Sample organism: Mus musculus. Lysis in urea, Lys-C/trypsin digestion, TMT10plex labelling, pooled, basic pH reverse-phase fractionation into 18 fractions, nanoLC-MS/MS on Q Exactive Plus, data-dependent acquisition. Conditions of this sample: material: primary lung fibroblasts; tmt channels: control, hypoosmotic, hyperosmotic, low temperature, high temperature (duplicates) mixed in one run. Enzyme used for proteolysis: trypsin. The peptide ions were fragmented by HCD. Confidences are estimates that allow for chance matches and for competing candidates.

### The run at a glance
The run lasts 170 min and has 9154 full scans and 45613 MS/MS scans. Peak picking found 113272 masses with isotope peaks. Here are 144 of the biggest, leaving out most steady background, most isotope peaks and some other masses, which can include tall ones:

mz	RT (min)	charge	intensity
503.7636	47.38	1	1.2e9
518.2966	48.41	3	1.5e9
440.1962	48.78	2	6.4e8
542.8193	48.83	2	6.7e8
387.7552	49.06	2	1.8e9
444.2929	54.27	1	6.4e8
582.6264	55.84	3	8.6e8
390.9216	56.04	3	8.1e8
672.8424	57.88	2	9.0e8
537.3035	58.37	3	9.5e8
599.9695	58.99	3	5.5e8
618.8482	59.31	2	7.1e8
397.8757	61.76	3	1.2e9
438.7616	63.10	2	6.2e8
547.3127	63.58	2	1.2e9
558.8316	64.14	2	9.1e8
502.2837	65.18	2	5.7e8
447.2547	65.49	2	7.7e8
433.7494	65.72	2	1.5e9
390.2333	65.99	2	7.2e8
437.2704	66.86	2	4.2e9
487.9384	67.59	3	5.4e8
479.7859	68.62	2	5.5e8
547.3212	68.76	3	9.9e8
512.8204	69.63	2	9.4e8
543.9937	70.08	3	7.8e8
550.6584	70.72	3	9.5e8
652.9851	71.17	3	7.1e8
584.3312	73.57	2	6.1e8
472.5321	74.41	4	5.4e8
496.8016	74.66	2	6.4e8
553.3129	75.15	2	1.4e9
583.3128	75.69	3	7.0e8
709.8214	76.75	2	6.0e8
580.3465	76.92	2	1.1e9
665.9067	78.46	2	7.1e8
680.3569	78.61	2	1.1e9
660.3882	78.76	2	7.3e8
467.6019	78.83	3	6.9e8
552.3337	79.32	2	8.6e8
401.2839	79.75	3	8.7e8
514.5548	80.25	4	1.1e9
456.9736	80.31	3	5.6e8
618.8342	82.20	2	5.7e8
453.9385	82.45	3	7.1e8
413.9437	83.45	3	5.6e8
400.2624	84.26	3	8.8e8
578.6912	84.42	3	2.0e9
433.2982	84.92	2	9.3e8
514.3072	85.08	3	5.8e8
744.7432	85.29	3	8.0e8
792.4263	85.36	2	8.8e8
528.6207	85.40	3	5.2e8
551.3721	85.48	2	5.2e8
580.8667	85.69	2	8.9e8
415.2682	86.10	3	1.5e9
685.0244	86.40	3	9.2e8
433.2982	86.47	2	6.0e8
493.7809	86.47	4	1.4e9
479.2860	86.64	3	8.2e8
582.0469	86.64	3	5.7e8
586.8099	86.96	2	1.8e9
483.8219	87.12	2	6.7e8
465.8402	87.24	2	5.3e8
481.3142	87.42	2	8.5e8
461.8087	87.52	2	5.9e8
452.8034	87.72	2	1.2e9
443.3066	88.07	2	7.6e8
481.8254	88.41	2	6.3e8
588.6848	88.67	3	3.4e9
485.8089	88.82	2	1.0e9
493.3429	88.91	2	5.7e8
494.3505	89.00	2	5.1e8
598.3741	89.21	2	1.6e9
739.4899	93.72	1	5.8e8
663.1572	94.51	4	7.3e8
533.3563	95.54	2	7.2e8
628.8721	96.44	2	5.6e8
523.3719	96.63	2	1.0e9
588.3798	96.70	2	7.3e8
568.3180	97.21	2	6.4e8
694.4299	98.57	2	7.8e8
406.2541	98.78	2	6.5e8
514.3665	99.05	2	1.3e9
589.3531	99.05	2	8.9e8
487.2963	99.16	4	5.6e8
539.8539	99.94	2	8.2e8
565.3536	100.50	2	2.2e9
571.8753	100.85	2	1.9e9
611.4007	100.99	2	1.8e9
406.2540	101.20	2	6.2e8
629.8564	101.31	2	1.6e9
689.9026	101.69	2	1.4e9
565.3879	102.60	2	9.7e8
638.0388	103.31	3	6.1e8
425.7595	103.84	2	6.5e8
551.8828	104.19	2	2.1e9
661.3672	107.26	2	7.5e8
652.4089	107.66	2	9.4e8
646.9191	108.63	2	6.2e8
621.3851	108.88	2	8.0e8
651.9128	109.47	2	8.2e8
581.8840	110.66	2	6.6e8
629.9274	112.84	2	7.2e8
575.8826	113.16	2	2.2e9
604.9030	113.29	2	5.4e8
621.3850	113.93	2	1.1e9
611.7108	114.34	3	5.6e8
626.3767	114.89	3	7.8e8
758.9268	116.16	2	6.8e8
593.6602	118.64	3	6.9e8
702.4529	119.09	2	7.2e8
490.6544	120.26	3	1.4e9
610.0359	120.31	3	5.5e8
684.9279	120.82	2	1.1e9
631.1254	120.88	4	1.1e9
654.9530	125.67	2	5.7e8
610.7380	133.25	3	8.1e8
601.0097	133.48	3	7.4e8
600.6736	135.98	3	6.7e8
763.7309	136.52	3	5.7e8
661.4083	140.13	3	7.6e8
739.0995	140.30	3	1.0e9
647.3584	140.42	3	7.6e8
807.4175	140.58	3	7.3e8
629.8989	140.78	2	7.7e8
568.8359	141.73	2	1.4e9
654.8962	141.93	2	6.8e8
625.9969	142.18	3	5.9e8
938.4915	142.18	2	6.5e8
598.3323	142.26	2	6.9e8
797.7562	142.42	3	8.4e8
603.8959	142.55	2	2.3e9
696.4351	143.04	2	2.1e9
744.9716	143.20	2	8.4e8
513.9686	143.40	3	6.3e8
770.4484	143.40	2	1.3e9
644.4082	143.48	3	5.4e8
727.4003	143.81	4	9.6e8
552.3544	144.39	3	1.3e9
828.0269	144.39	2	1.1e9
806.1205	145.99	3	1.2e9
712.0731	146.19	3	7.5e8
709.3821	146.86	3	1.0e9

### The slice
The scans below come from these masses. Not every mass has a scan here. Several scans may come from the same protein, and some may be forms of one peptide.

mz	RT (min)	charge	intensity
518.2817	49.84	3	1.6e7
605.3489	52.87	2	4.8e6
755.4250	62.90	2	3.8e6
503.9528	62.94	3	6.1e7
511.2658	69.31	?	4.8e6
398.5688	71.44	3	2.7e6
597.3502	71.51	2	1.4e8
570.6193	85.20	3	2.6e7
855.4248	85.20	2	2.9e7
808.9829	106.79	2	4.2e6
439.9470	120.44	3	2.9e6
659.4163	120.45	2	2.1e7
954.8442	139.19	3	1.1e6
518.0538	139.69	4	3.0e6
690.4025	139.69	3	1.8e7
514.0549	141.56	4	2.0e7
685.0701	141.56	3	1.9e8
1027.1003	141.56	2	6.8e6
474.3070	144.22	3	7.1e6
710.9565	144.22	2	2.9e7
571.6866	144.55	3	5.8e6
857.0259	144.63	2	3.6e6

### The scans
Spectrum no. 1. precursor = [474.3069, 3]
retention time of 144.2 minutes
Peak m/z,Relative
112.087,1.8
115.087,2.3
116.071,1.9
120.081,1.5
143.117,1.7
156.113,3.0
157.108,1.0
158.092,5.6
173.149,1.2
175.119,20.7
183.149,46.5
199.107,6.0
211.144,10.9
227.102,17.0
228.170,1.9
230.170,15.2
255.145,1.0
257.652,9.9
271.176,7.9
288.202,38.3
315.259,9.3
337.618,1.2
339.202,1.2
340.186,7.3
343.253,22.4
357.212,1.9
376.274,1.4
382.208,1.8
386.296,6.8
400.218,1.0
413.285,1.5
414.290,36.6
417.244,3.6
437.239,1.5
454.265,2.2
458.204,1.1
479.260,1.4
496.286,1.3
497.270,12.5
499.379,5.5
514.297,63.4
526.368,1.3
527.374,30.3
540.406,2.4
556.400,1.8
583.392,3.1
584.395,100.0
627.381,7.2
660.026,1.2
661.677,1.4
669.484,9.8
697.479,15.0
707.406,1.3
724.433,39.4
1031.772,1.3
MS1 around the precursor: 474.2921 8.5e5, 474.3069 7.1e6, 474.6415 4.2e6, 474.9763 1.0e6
What each peak is: {"R-NH3 immonium": 112.09, "y1-H2O": 157.11, "y1-NH3": 158.09, "y1": 175.12, "internal IP-CO": 183.15, "internal PE-CO": 199.11, "internal IP": 211.14, "internal PE": 227.10, "cleaved tag": 230.17, "y4^2": 257.65, "y2-NH3": 271.18, "y2": 288.20, "a1": 315.26, "internal LPE": 340.19, "b1": 343.25, "a2": 386.30, "y3-NH3": 400.22, "b2": 414.29, "y3": 417.24, "internal PLPE": 437.24, "y4-H2O": 496.29, "y4-NH3": 497.27, "a3": 499.38, "y4": 514.30, "b3": 527.37, "a4": 556.40, "b4": 584.40, "y5": 627.38, "a5": 669.48, "b5": 697.48, "y6-NH3": 707.41, "y6": 724.43}
Sequences that fit:
* (tmt)-LALGIPLPELR (85%)
* (tmt)-IALGLPIPEIR (10%)
From: Multifunctional protein CAD (Cad, B2RQC6) (or a close relative)

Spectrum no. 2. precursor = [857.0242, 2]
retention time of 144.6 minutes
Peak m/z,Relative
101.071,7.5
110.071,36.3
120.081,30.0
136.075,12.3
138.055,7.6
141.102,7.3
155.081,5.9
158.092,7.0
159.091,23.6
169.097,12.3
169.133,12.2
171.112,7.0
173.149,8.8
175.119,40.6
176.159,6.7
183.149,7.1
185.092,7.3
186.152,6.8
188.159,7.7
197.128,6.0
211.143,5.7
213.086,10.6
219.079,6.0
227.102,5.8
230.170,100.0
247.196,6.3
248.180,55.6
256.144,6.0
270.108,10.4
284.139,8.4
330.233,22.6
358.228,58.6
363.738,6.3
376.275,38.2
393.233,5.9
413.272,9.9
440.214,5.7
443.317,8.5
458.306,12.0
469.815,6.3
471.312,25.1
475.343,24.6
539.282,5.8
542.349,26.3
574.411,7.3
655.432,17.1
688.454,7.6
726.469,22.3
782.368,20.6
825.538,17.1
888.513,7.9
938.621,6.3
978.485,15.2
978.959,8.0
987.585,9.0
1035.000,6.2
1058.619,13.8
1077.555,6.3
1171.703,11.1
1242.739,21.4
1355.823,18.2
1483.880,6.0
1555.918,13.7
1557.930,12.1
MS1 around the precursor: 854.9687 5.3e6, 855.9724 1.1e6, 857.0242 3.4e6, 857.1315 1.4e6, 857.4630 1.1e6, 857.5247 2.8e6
What each peak is: {"Q immonium": 101.07, "y1-NH3": 158.09, "y1": 175.12, "cleaved tag": 230.17, "a1": 330.23, "b1": 358.23, "a2": 443.32, "y4": 458.31, "b2": 471.31, "b3": 542.35, "b4": 655.43, "b5": 726.47, "b6": 825.54, "y8": 888.51, "b7": 938.62, "y9": 987.59, "y10": 1058.62, "y11": 1171.70, "y12": 1242.74, "y13": 1355.82}
Sequences that fit:
* (tmt)-QIALAVLSTELAVR (99%)
From: Multifunctional protein CAD (Cad, B2RQC6)

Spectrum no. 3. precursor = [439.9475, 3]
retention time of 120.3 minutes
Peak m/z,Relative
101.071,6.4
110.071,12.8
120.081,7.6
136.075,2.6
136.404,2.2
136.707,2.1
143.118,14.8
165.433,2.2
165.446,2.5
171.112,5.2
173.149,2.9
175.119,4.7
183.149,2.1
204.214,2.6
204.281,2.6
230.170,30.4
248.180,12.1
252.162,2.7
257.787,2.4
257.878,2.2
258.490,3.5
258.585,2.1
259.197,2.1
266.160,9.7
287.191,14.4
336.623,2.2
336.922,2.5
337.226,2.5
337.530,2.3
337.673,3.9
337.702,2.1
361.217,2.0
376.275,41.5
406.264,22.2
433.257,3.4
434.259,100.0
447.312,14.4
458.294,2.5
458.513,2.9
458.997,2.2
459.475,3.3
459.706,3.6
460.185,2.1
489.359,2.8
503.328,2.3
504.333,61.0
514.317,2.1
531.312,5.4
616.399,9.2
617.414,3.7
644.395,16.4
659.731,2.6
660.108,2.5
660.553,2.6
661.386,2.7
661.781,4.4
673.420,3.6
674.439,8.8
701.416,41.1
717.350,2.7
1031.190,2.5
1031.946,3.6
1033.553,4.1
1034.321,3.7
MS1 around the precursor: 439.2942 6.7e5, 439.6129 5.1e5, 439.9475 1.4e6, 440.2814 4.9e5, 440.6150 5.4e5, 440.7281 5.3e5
What each peak is: {"F immonium": 120.08, "internal LG-CO": 143.12, "internal LG": 171.11, "cleaved tag": 230.17, "a1": 259.20, "b1": 287.19, "y1": 376.28, "a2": 406.26, "b2": 434.26, "y2": 447.31, "y3": 504.33, "b3": 531.31, "a4": 616.40, "y4": 617.41, "b4": 644.40, "a5": 673.42, "y5": 674.44, "b5": 701.42}
Sequences that fit:
* (tmt)-GFPLGLGAK(tmt) (99%)
From: SLAIN motif-containing protein 2 (Slain2, Q8CI08)

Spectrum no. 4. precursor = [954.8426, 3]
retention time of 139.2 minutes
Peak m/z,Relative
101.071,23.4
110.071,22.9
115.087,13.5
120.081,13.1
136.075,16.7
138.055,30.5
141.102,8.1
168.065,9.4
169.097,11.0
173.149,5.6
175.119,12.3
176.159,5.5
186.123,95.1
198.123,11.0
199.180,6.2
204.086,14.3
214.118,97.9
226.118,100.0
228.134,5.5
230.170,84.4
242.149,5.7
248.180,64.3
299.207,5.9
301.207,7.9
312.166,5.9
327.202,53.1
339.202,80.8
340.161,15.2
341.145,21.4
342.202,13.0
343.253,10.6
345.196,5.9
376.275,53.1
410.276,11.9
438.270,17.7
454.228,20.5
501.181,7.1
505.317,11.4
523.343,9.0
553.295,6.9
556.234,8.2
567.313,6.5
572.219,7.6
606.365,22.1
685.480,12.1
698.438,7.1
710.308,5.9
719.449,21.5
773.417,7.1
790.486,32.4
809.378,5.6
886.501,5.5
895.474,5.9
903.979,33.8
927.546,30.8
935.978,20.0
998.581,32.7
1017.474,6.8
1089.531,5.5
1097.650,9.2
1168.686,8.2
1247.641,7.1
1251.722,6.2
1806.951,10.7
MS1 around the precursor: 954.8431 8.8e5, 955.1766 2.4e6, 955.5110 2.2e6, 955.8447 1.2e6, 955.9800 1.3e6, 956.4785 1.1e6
What each peak is: {"Q immonium": 101.07, "H immonium": 110.07, "a2": 186.12, "b2": 214.12, "cleaved tag": 230.17, "internal AVA": 242.15, "a3": 299.21, "b3": 327.20, "internal PQL": 339.20, "internal DPQ": 341.15, "internal LLD": 342.20, "y1": 376.28, "internal PQLV": 438.27, "internal LDPQ": 454.23, "y2": 505.32, "y3": 606.37, "y4": 719.45, "y5": 790.49, "y6": 927.55, "y17^2": 935.98, "y7": 998.58, "y8": 1097.65, "y9": 1168.69}
Sequences that fit:
* NVLLDPQLVP(ox)GGGASEMAVAHALTEK(tmt) (70%)
* NVLLDPQLVPGGGASEM(ox)AVAHALTEK(tmt) (20%)
From: T-complex protein 1 subunit gamma (Cct3, P80318)

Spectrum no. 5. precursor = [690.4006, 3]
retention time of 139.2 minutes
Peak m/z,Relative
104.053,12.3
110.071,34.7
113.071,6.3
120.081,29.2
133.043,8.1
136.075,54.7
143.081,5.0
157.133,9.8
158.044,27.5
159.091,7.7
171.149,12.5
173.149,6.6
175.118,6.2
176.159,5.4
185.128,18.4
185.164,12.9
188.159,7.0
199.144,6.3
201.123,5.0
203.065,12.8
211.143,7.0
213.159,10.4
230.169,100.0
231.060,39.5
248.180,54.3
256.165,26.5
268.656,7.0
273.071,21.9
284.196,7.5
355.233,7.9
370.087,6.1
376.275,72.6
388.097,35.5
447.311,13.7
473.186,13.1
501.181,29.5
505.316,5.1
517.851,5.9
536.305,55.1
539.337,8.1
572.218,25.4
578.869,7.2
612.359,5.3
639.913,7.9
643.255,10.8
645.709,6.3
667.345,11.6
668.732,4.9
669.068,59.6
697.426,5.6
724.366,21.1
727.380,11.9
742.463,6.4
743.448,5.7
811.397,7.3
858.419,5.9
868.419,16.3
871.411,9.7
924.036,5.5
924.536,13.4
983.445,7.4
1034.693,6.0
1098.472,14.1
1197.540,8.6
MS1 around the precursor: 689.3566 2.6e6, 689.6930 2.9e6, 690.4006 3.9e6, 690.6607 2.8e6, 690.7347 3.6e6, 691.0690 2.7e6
What each peak is: {"M immonium": 104.05, "cleaved tag": 230.17, "y1": 376.28, "y5^2": 517.85, "y7^2": 639.91, "precursor-CH4SO^3": 669.07, "y8^2": 697.43, "b5-CH4SO": 727.38, "b6-CH4SO": 858.42, "y5": 1034.69}
Sequences that fit:
* (tmt)-M(ox)ALDDMISTLK(tmt)K(tmt) (90%)
From: T-complex protein 1 subunit gamma (Cct3, P80318)

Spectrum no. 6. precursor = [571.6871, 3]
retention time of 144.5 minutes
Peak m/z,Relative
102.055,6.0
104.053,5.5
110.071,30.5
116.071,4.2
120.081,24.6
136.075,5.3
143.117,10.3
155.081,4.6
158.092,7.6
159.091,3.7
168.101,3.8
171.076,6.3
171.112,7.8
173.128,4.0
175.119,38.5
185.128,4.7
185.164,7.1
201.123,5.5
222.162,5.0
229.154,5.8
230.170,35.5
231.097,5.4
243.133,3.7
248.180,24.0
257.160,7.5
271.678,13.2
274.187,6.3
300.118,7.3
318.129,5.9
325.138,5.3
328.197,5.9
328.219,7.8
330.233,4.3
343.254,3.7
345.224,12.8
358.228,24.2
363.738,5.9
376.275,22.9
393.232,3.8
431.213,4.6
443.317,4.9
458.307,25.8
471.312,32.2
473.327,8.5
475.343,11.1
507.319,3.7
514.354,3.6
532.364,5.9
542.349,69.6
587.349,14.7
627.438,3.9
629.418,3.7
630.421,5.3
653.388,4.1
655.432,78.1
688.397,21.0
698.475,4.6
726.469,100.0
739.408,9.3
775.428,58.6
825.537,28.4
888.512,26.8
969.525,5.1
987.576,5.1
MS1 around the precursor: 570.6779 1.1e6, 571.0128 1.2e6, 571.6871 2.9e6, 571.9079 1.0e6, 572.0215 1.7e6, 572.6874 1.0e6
Same neutral mass as scan 2, at another charge and at about the same time. The peaks in common include scan 2's b3, b4, b5, b6, y1, y4, y8 and y9.
What each peak is: {"E immonium": 102.06, "internal AV-CO": 143.12, "y1-NH3": 158.09, "internal AV": 171.11, "internal LS-CO": 173.13, "y1": 175.12, "internal IA": 185.13, "internal LS": 201.12, "cleaved tag": 230.17, "internal TE": 231.10, "internal EL": 243.13, "y2-NH3": 257.16, "y2": 274.19, "internal STE-H2O": 300.12, "internal STE": 318.13, "y3-NH3": 328.20, "a1": 330.23, "y3": 345.22, "b1": 358.23, "internal LSTE": 431.21, "a2": 443.32, "y4": 458.31, "b2": 471.31, "a3": 514.35, "b3": 542.35, "y5": 587.35, "a4": 627.44, "b4": 655.43, "y6": 688.40, "a5": 698.48, "b5": 726.47, "y7": 775.43, "b6": 825.54, "y8": 888.51, "y9": 987.58}
Sequences that fit:
* (tmt)-QIALAVLSTELAVR (99%)
From: Multifunctional protein CAD (Cad, B2RQC6)

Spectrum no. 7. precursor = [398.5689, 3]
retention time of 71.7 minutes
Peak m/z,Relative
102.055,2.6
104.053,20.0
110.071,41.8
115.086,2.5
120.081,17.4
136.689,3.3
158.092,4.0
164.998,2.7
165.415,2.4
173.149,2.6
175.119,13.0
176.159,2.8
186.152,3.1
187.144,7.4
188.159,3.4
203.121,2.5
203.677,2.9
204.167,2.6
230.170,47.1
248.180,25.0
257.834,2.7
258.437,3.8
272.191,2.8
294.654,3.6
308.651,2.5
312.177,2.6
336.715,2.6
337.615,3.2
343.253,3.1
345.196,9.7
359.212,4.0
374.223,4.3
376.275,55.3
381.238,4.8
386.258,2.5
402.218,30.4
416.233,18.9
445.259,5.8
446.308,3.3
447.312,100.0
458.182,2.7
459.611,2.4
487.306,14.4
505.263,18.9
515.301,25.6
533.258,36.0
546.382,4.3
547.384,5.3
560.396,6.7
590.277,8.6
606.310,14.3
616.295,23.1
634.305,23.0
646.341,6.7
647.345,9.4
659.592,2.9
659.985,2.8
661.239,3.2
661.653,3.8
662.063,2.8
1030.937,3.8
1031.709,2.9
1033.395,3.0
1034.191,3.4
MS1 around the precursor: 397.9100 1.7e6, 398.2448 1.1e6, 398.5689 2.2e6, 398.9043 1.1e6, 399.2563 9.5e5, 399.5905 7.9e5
What each peak is: {"M immonium": 104.05, "cleaved tag": 230.17, "y3-NH3^2": 272.19, "b1": 345.20, "a2": 374.22, "y1": 376.28, "b2": 402.22, "y2": 447.31, "a3": 505.26, "b3": 533.26, "y3": 560.40, "a4": 606.31, "b4-H2O": 616.30, "b4": 634.31}
Sequences that fit:
* (tmt)-DGMTIAK(tmt) (99%)
From: Aldehyde dehydrogenase, mitochondrial (Aldh2, P47738)

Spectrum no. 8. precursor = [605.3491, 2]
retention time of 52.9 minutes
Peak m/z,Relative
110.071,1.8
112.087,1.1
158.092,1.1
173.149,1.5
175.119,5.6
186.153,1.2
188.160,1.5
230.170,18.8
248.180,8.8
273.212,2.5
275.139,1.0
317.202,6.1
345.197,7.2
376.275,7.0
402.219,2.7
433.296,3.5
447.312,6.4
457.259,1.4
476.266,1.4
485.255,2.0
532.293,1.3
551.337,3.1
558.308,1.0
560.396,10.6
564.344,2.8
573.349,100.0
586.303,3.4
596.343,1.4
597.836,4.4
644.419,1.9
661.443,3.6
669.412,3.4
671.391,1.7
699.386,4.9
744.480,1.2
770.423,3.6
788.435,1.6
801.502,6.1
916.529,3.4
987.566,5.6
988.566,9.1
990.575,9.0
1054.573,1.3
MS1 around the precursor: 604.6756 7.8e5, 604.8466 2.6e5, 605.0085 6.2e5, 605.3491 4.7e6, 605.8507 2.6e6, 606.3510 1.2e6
Relative to scan 7, this peptide measures about 16.00 Da heavier. Recurring here: scan 7's b1, b2, y1, y2 and y3.
What each peak is: {"cleaved tag": 230.17, "a1": 317.20, "b1": 345.20, "y1": 376.28, "b2": 402.22, "y2": 447.31, "b3-CH4SO": 485.26, "y3": 560.40, "precursor-CH4SO^2": 573.35, "b4-CH4SO": 586.30, "precursor-H2O^2": 596.34, "y4-NH3": 644.42, "y4": 661.44, "b5-CH4SO": 699.39, "y5-CH4SO": 744.48, "b6-CH4SO": 770.42, "y6-CH4SO": 801.50}
Sequences that fit:
* (tmt)-DGM(ox)TIAK(tmt) (99%)
From: Aldehyde dehydrogenase, mitochondrial (Aldh2, P47738)

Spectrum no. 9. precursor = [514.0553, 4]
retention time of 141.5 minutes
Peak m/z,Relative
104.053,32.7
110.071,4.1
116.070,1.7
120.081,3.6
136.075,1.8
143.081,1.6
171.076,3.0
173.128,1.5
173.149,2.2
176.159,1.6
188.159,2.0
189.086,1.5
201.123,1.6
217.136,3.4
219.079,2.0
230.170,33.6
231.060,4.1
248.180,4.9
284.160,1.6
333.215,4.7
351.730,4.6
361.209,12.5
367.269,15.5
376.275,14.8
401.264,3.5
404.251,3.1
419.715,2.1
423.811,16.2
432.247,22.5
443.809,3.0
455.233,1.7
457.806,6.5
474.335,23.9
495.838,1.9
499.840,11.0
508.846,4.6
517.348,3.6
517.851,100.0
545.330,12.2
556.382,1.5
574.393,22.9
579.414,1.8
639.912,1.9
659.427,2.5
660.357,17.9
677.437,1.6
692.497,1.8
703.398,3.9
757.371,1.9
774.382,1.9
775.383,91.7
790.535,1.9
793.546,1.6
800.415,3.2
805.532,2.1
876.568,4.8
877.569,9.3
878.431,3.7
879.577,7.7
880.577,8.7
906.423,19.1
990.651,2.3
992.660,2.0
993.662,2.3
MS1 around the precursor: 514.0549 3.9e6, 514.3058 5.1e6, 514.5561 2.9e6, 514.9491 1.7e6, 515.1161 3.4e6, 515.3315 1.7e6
Against scan 5, the neutral mass is about 15.99 Da lighter. Recurring here: scan 5's y1, y5^2 and y7^2.
What each peak is: {"M immonium": 104.05, "internal ST-H2O": 171.08, "internal IS-CO": 173.13, "internal ST": 189.09, "internal IS": 201.12, "cleaved tag": 230.17, "internal DD": 231.06, "a1": 333.22, "b1": 361.21, "y2^2": 367.27, "y1": 376.28, "a2": 404.25, "y3^2": 423.81, "b2": 432.25, "y4^2": 474.34, "y5-H2O^2": 508.85, "y5^2": 517.85, "b3": 545.33, "y6^2": 574.39, "y7^2": 639.91, "internal STLK(tmt)": 659.43, "b4": 660.36, "b5-H2O": 757.37, "b5": 775.38, "a6": 878.43, "b6": 906.42}
Sequences that fit:
* (tmt)-MALDDMISTLK(tmt)K(tmt) (99%)
From: T-complex protein 1 subunit gamma (Cct3, P80318)

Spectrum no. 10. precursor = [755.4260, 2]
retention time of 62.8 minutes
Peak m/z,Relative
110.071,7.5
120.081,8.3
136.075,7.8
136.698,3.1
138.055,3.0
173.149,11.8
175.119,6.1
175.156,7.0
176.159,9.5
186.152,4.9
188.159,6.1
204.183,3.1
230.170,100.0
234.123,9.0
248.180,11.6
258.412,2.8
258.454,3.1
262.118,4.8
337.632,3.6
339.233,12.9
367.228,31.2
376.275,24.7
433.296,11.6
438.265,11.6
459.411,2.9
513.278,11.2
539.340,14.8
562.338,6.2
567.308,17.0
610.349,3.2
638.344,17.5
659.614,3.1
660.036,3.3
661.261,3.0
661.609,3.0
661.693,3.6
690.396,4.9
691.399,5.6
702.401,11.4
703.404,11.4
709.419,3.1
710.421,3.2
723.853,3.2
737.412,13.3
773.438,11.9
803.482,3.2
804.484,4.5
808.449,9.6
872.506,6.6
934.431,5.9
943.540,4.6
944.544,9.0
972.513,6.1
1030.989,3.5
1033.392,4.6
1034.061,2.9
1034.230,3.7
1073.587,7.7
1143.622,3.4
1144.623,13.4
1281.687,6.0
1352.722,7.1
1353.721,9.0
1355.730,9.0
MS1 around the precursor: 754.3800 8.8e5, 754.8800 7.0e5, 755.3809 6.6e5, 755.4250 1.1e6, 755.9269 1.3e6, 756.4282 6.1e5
What each peak is: {"H immonium": 110.07, "Y immonium": 136.08, "cleaved tag": 230.17, "a1": 339.23, "b1": 367.23, "y1": 376.28, "b2": 438.27, "y2": 539.34, "b3": 567.31, "a4": 610.35, "b4": 638.34, "y3": 702.40, "a5": 709.42, "b5": 737.41, "y4": 773.44, "b6": 808.45, "y5": 872.51, "y6": 943.54, "y8": 1143.62}
Sequences that fit:
* (tmt)-HAEAVAYYK(tmt) (99%)
From: Small glutamine-rich tetratricopeptide repeat-containing protein alpha (Sgta, Q8BJU0)

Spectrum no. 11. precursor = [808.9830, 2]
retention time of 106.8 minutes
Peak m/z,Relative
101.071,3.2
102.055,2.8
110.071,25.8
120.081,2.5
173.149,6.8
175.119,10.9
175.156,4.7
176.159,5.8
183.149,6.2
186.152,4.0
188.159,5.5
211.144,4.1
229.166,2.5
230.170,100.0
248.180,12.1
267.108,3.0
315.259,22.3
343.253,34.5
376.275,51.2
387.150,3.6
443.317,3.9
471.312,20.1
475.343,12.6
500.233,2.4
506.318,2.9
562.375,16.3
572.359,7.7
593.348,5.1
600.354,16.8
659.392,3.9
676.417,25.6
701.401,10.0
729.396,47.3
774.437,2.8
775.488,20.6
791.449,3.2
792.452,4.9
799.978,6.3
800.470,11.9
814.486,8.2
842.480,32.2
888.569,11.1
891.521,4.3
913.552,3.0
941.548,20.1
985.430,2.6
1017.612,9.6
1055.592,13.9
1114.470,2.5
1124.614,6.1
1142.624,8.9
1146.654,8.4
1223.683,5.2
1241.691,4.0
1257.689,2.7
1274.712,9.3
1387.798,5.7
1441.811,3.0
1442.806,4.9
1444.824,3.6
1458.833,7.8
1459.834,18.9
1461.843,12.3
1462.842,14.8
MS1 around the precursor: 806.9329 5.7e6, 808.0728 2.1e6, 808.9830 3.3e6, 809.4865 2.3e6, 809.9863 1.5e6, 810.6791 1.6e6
What each peak is: {"Q immonium": 101.07, "E immonium": 102.06, "cleaved tag": 230.17, "a1": 315.26, "b1": 343.25, "y1": 376.28, "internal QEE": 387.15, "a2": 443.32, "b2": 471.31, "y2": 475.34, "internal QEEI": 500.23, "y3": 562.38, "a3": 572.36, "b3": 600.35, "y4-NH3": 659.39, "y4": 676.42, "a4": 701.40, "b4": 729.40, "y5": 775.49, "precursor-H2O^2": 799.98, "precursor-NH3^2": 800.47, "a5": 814.49, "b5": 842.48, "y6": 888.57, "a6": 913.55, "b6": 941.55, "y7": 1017.61, "b7": 1055.59, "b8-H2O": 1124.61, "b8": 1142.62, "y8": 1146.65, "b9-H2O": 1223.68, "b9": 1241.69, "y9-NH3": 1257.69, "y9": 1274.71}
Sequences that fit:
* (tmt)-LQEEIVNSVK(tmt) (99%)
From: Iron-sulfur clusters transporter ABCB7, mitochondrial (Abcb7, Q61102)

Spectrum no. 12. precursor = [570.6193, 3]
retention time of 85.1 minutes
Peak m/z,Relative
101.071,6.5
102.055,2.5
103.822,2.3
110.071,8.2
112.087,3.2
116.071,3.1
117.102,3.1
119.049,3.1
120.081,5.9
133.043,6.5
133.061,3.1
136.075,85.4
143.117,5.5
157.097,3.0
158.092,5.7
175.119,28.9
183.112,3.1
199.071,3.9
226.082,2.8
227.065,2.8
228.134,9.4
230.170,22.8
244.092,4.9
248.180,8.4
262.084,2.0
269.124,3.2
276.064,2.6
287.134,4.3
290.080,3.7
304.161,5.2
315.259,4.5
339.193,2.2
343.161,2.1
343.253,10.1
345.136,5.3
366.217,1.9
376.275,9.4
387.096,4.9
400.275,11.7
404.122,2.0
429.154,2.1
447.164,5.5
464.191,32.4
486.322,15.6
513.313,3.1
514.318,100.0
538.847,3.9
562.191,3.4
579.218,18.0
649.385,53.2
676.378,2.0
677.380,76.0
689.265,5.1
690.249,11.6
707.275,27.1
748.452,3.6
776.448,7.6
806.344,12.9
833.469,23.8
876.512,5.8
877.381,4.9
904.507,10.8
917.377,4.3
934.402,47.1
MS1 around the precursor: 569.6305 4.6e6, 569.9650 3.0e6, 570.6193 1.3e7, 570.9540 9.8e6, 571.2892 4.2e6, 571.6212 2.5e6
What each peak is: {"Q immonium": 101.07, "E immonium": 102.06, "R-NH3 immonium": 112.09, "C(cam) immonium": 133.04, "Y immonium": 136.08, "internal VG": 157.10, "y1-NH3": 158.09, "y1": 175.12, "internal VQ": 228.13, "cleaved tag": 230.17, "internal QD": 244.09, "internal C(cam)E-CO": 262.08, "internal DC(cam)": 276.06, "y2-NH3": 287.13, "internal C(cam)E": 290.08, "y2": 304.16, "a1": 315.26, "internal VQD": 343.16, "b1": 343.25, "y5-H2O^2": 345.14, "b2": 400.28, "internal QDC(cam)": 404.12, "y3-NH3": 447.16, "y3": 464.19, "a3": 486.32, "b3": 514.32, "y4-NH3": 562.19, "y4": 579.22, "a4": 649.39, "b4": 677.38, "y5-H2O": 689.27, "y5-NH3": 690.25, "y5": 707.28, "a5": 748.45, "b5": 776.45, "y6": 806.34, "b6": 833.47, "a7": 876.51, "y7": 877.38, "b7": 904.51, "y8-NH3": 917.38, "y8": 934.40}
Sequences that fit:
* (tmt)-LGNYVGAVQDC(cam)ER (99%)
From: Small glutamine-rich tetratricopeptide repeat-containing protein alpha (Sgta, Q8BJU0)

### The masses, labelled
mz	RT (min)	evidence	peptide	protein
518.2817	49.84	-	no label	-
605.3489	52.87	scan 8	(tmt)-DGM(ox)TIAK(tmt)	Aldh2
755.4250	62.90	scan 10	(tmt)-HAEAVAYYK(tmt)	Sgta
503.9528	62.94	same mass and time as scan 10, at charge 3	(tmt)-HAEAVAYYK(tmt)	Sgta
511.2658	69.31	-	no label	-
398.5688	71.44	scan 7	(tmt)-DGMTIAK(tmt)	Aldh2
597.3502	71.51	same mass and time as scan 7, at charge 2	(tmt)-DGMTIAK(tmt)	Aldh2
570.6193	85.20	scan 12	(tmt)-LGNYVGAVQDC(cam)ER	Sgta
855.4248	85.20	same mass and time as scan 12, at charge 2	(tmt)-LGNYVGAVQDC(cam)ER	Sgta
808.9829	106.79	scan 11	(tmt)-LQEEIVNSVK(tmt)	Abcb7
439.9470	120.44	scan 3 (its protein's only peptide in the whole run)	(tmt)-GFPLGLGAK(tmt)	Slain2 (rests on one peptide)
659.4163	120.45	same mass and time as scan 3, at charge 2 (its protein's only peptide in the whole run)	(tmt)-GFPLGLGAK(tmt)	Slain2 (rests on one peptide)
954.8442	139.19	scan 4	NVLLDPQLVP(ox)GGGASEMAVAHALTEK(tmt) (site uncertain)	Cct3
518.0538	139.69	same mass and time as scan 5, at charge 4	(tmt)-M(ox)ALDDMISTLK(tmt)K(tmt)	Cct3
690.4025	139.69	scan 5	(tmt)-M(ox)ALDDMISTLK(tmt)K(tmt)	Cct3
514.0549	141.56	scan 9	(tmt)-MALDDMISTLK(tmt)K(tmt)	Cct3
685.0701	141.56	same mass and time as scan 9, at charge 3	(tmt)-MALDDMISTLK(tmt)K(tmt)	Cct3
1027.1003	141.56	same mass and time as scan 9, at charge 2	(tmt)-MALDDMISTLK(tmt)K(tmt)	Cct3
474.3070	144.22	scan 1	(tmt)-LALGIPLPELR	Cad (or a close relative)
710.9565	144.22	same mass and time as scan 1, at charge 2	(tmt)-LALGIPLPELR	Cad (or a close relative)
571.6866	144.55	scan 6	(tmt)-QIALAVLSTELAVR	Cad
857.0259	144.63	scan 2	(tmt)-QIALAVLSTELAVR	Cad

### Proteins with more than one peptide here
- Scans 1, 2 and 6: 2 peptides of Multifunctional protein CAD (Cad, B2RQC6). These scans cover residues 709-719 and 875-888 of its 2225 residues. 1 of the peptides could also come from a close relative.
- Scans 4, 5 and 9: 2 peptides of T-complex protein 1 subunit gamma (Cct3, P80318). These scans cover residues 128-139 and 400-425 of its 545 residues.
- Scans 10 and 12: 2 peptides of Small glutamine-rich tetratricopeptide repeat-containing protein alpha (Sgta, Q8BJU0). These scans cover residues 139-151 and 176-184 of its 315 residues.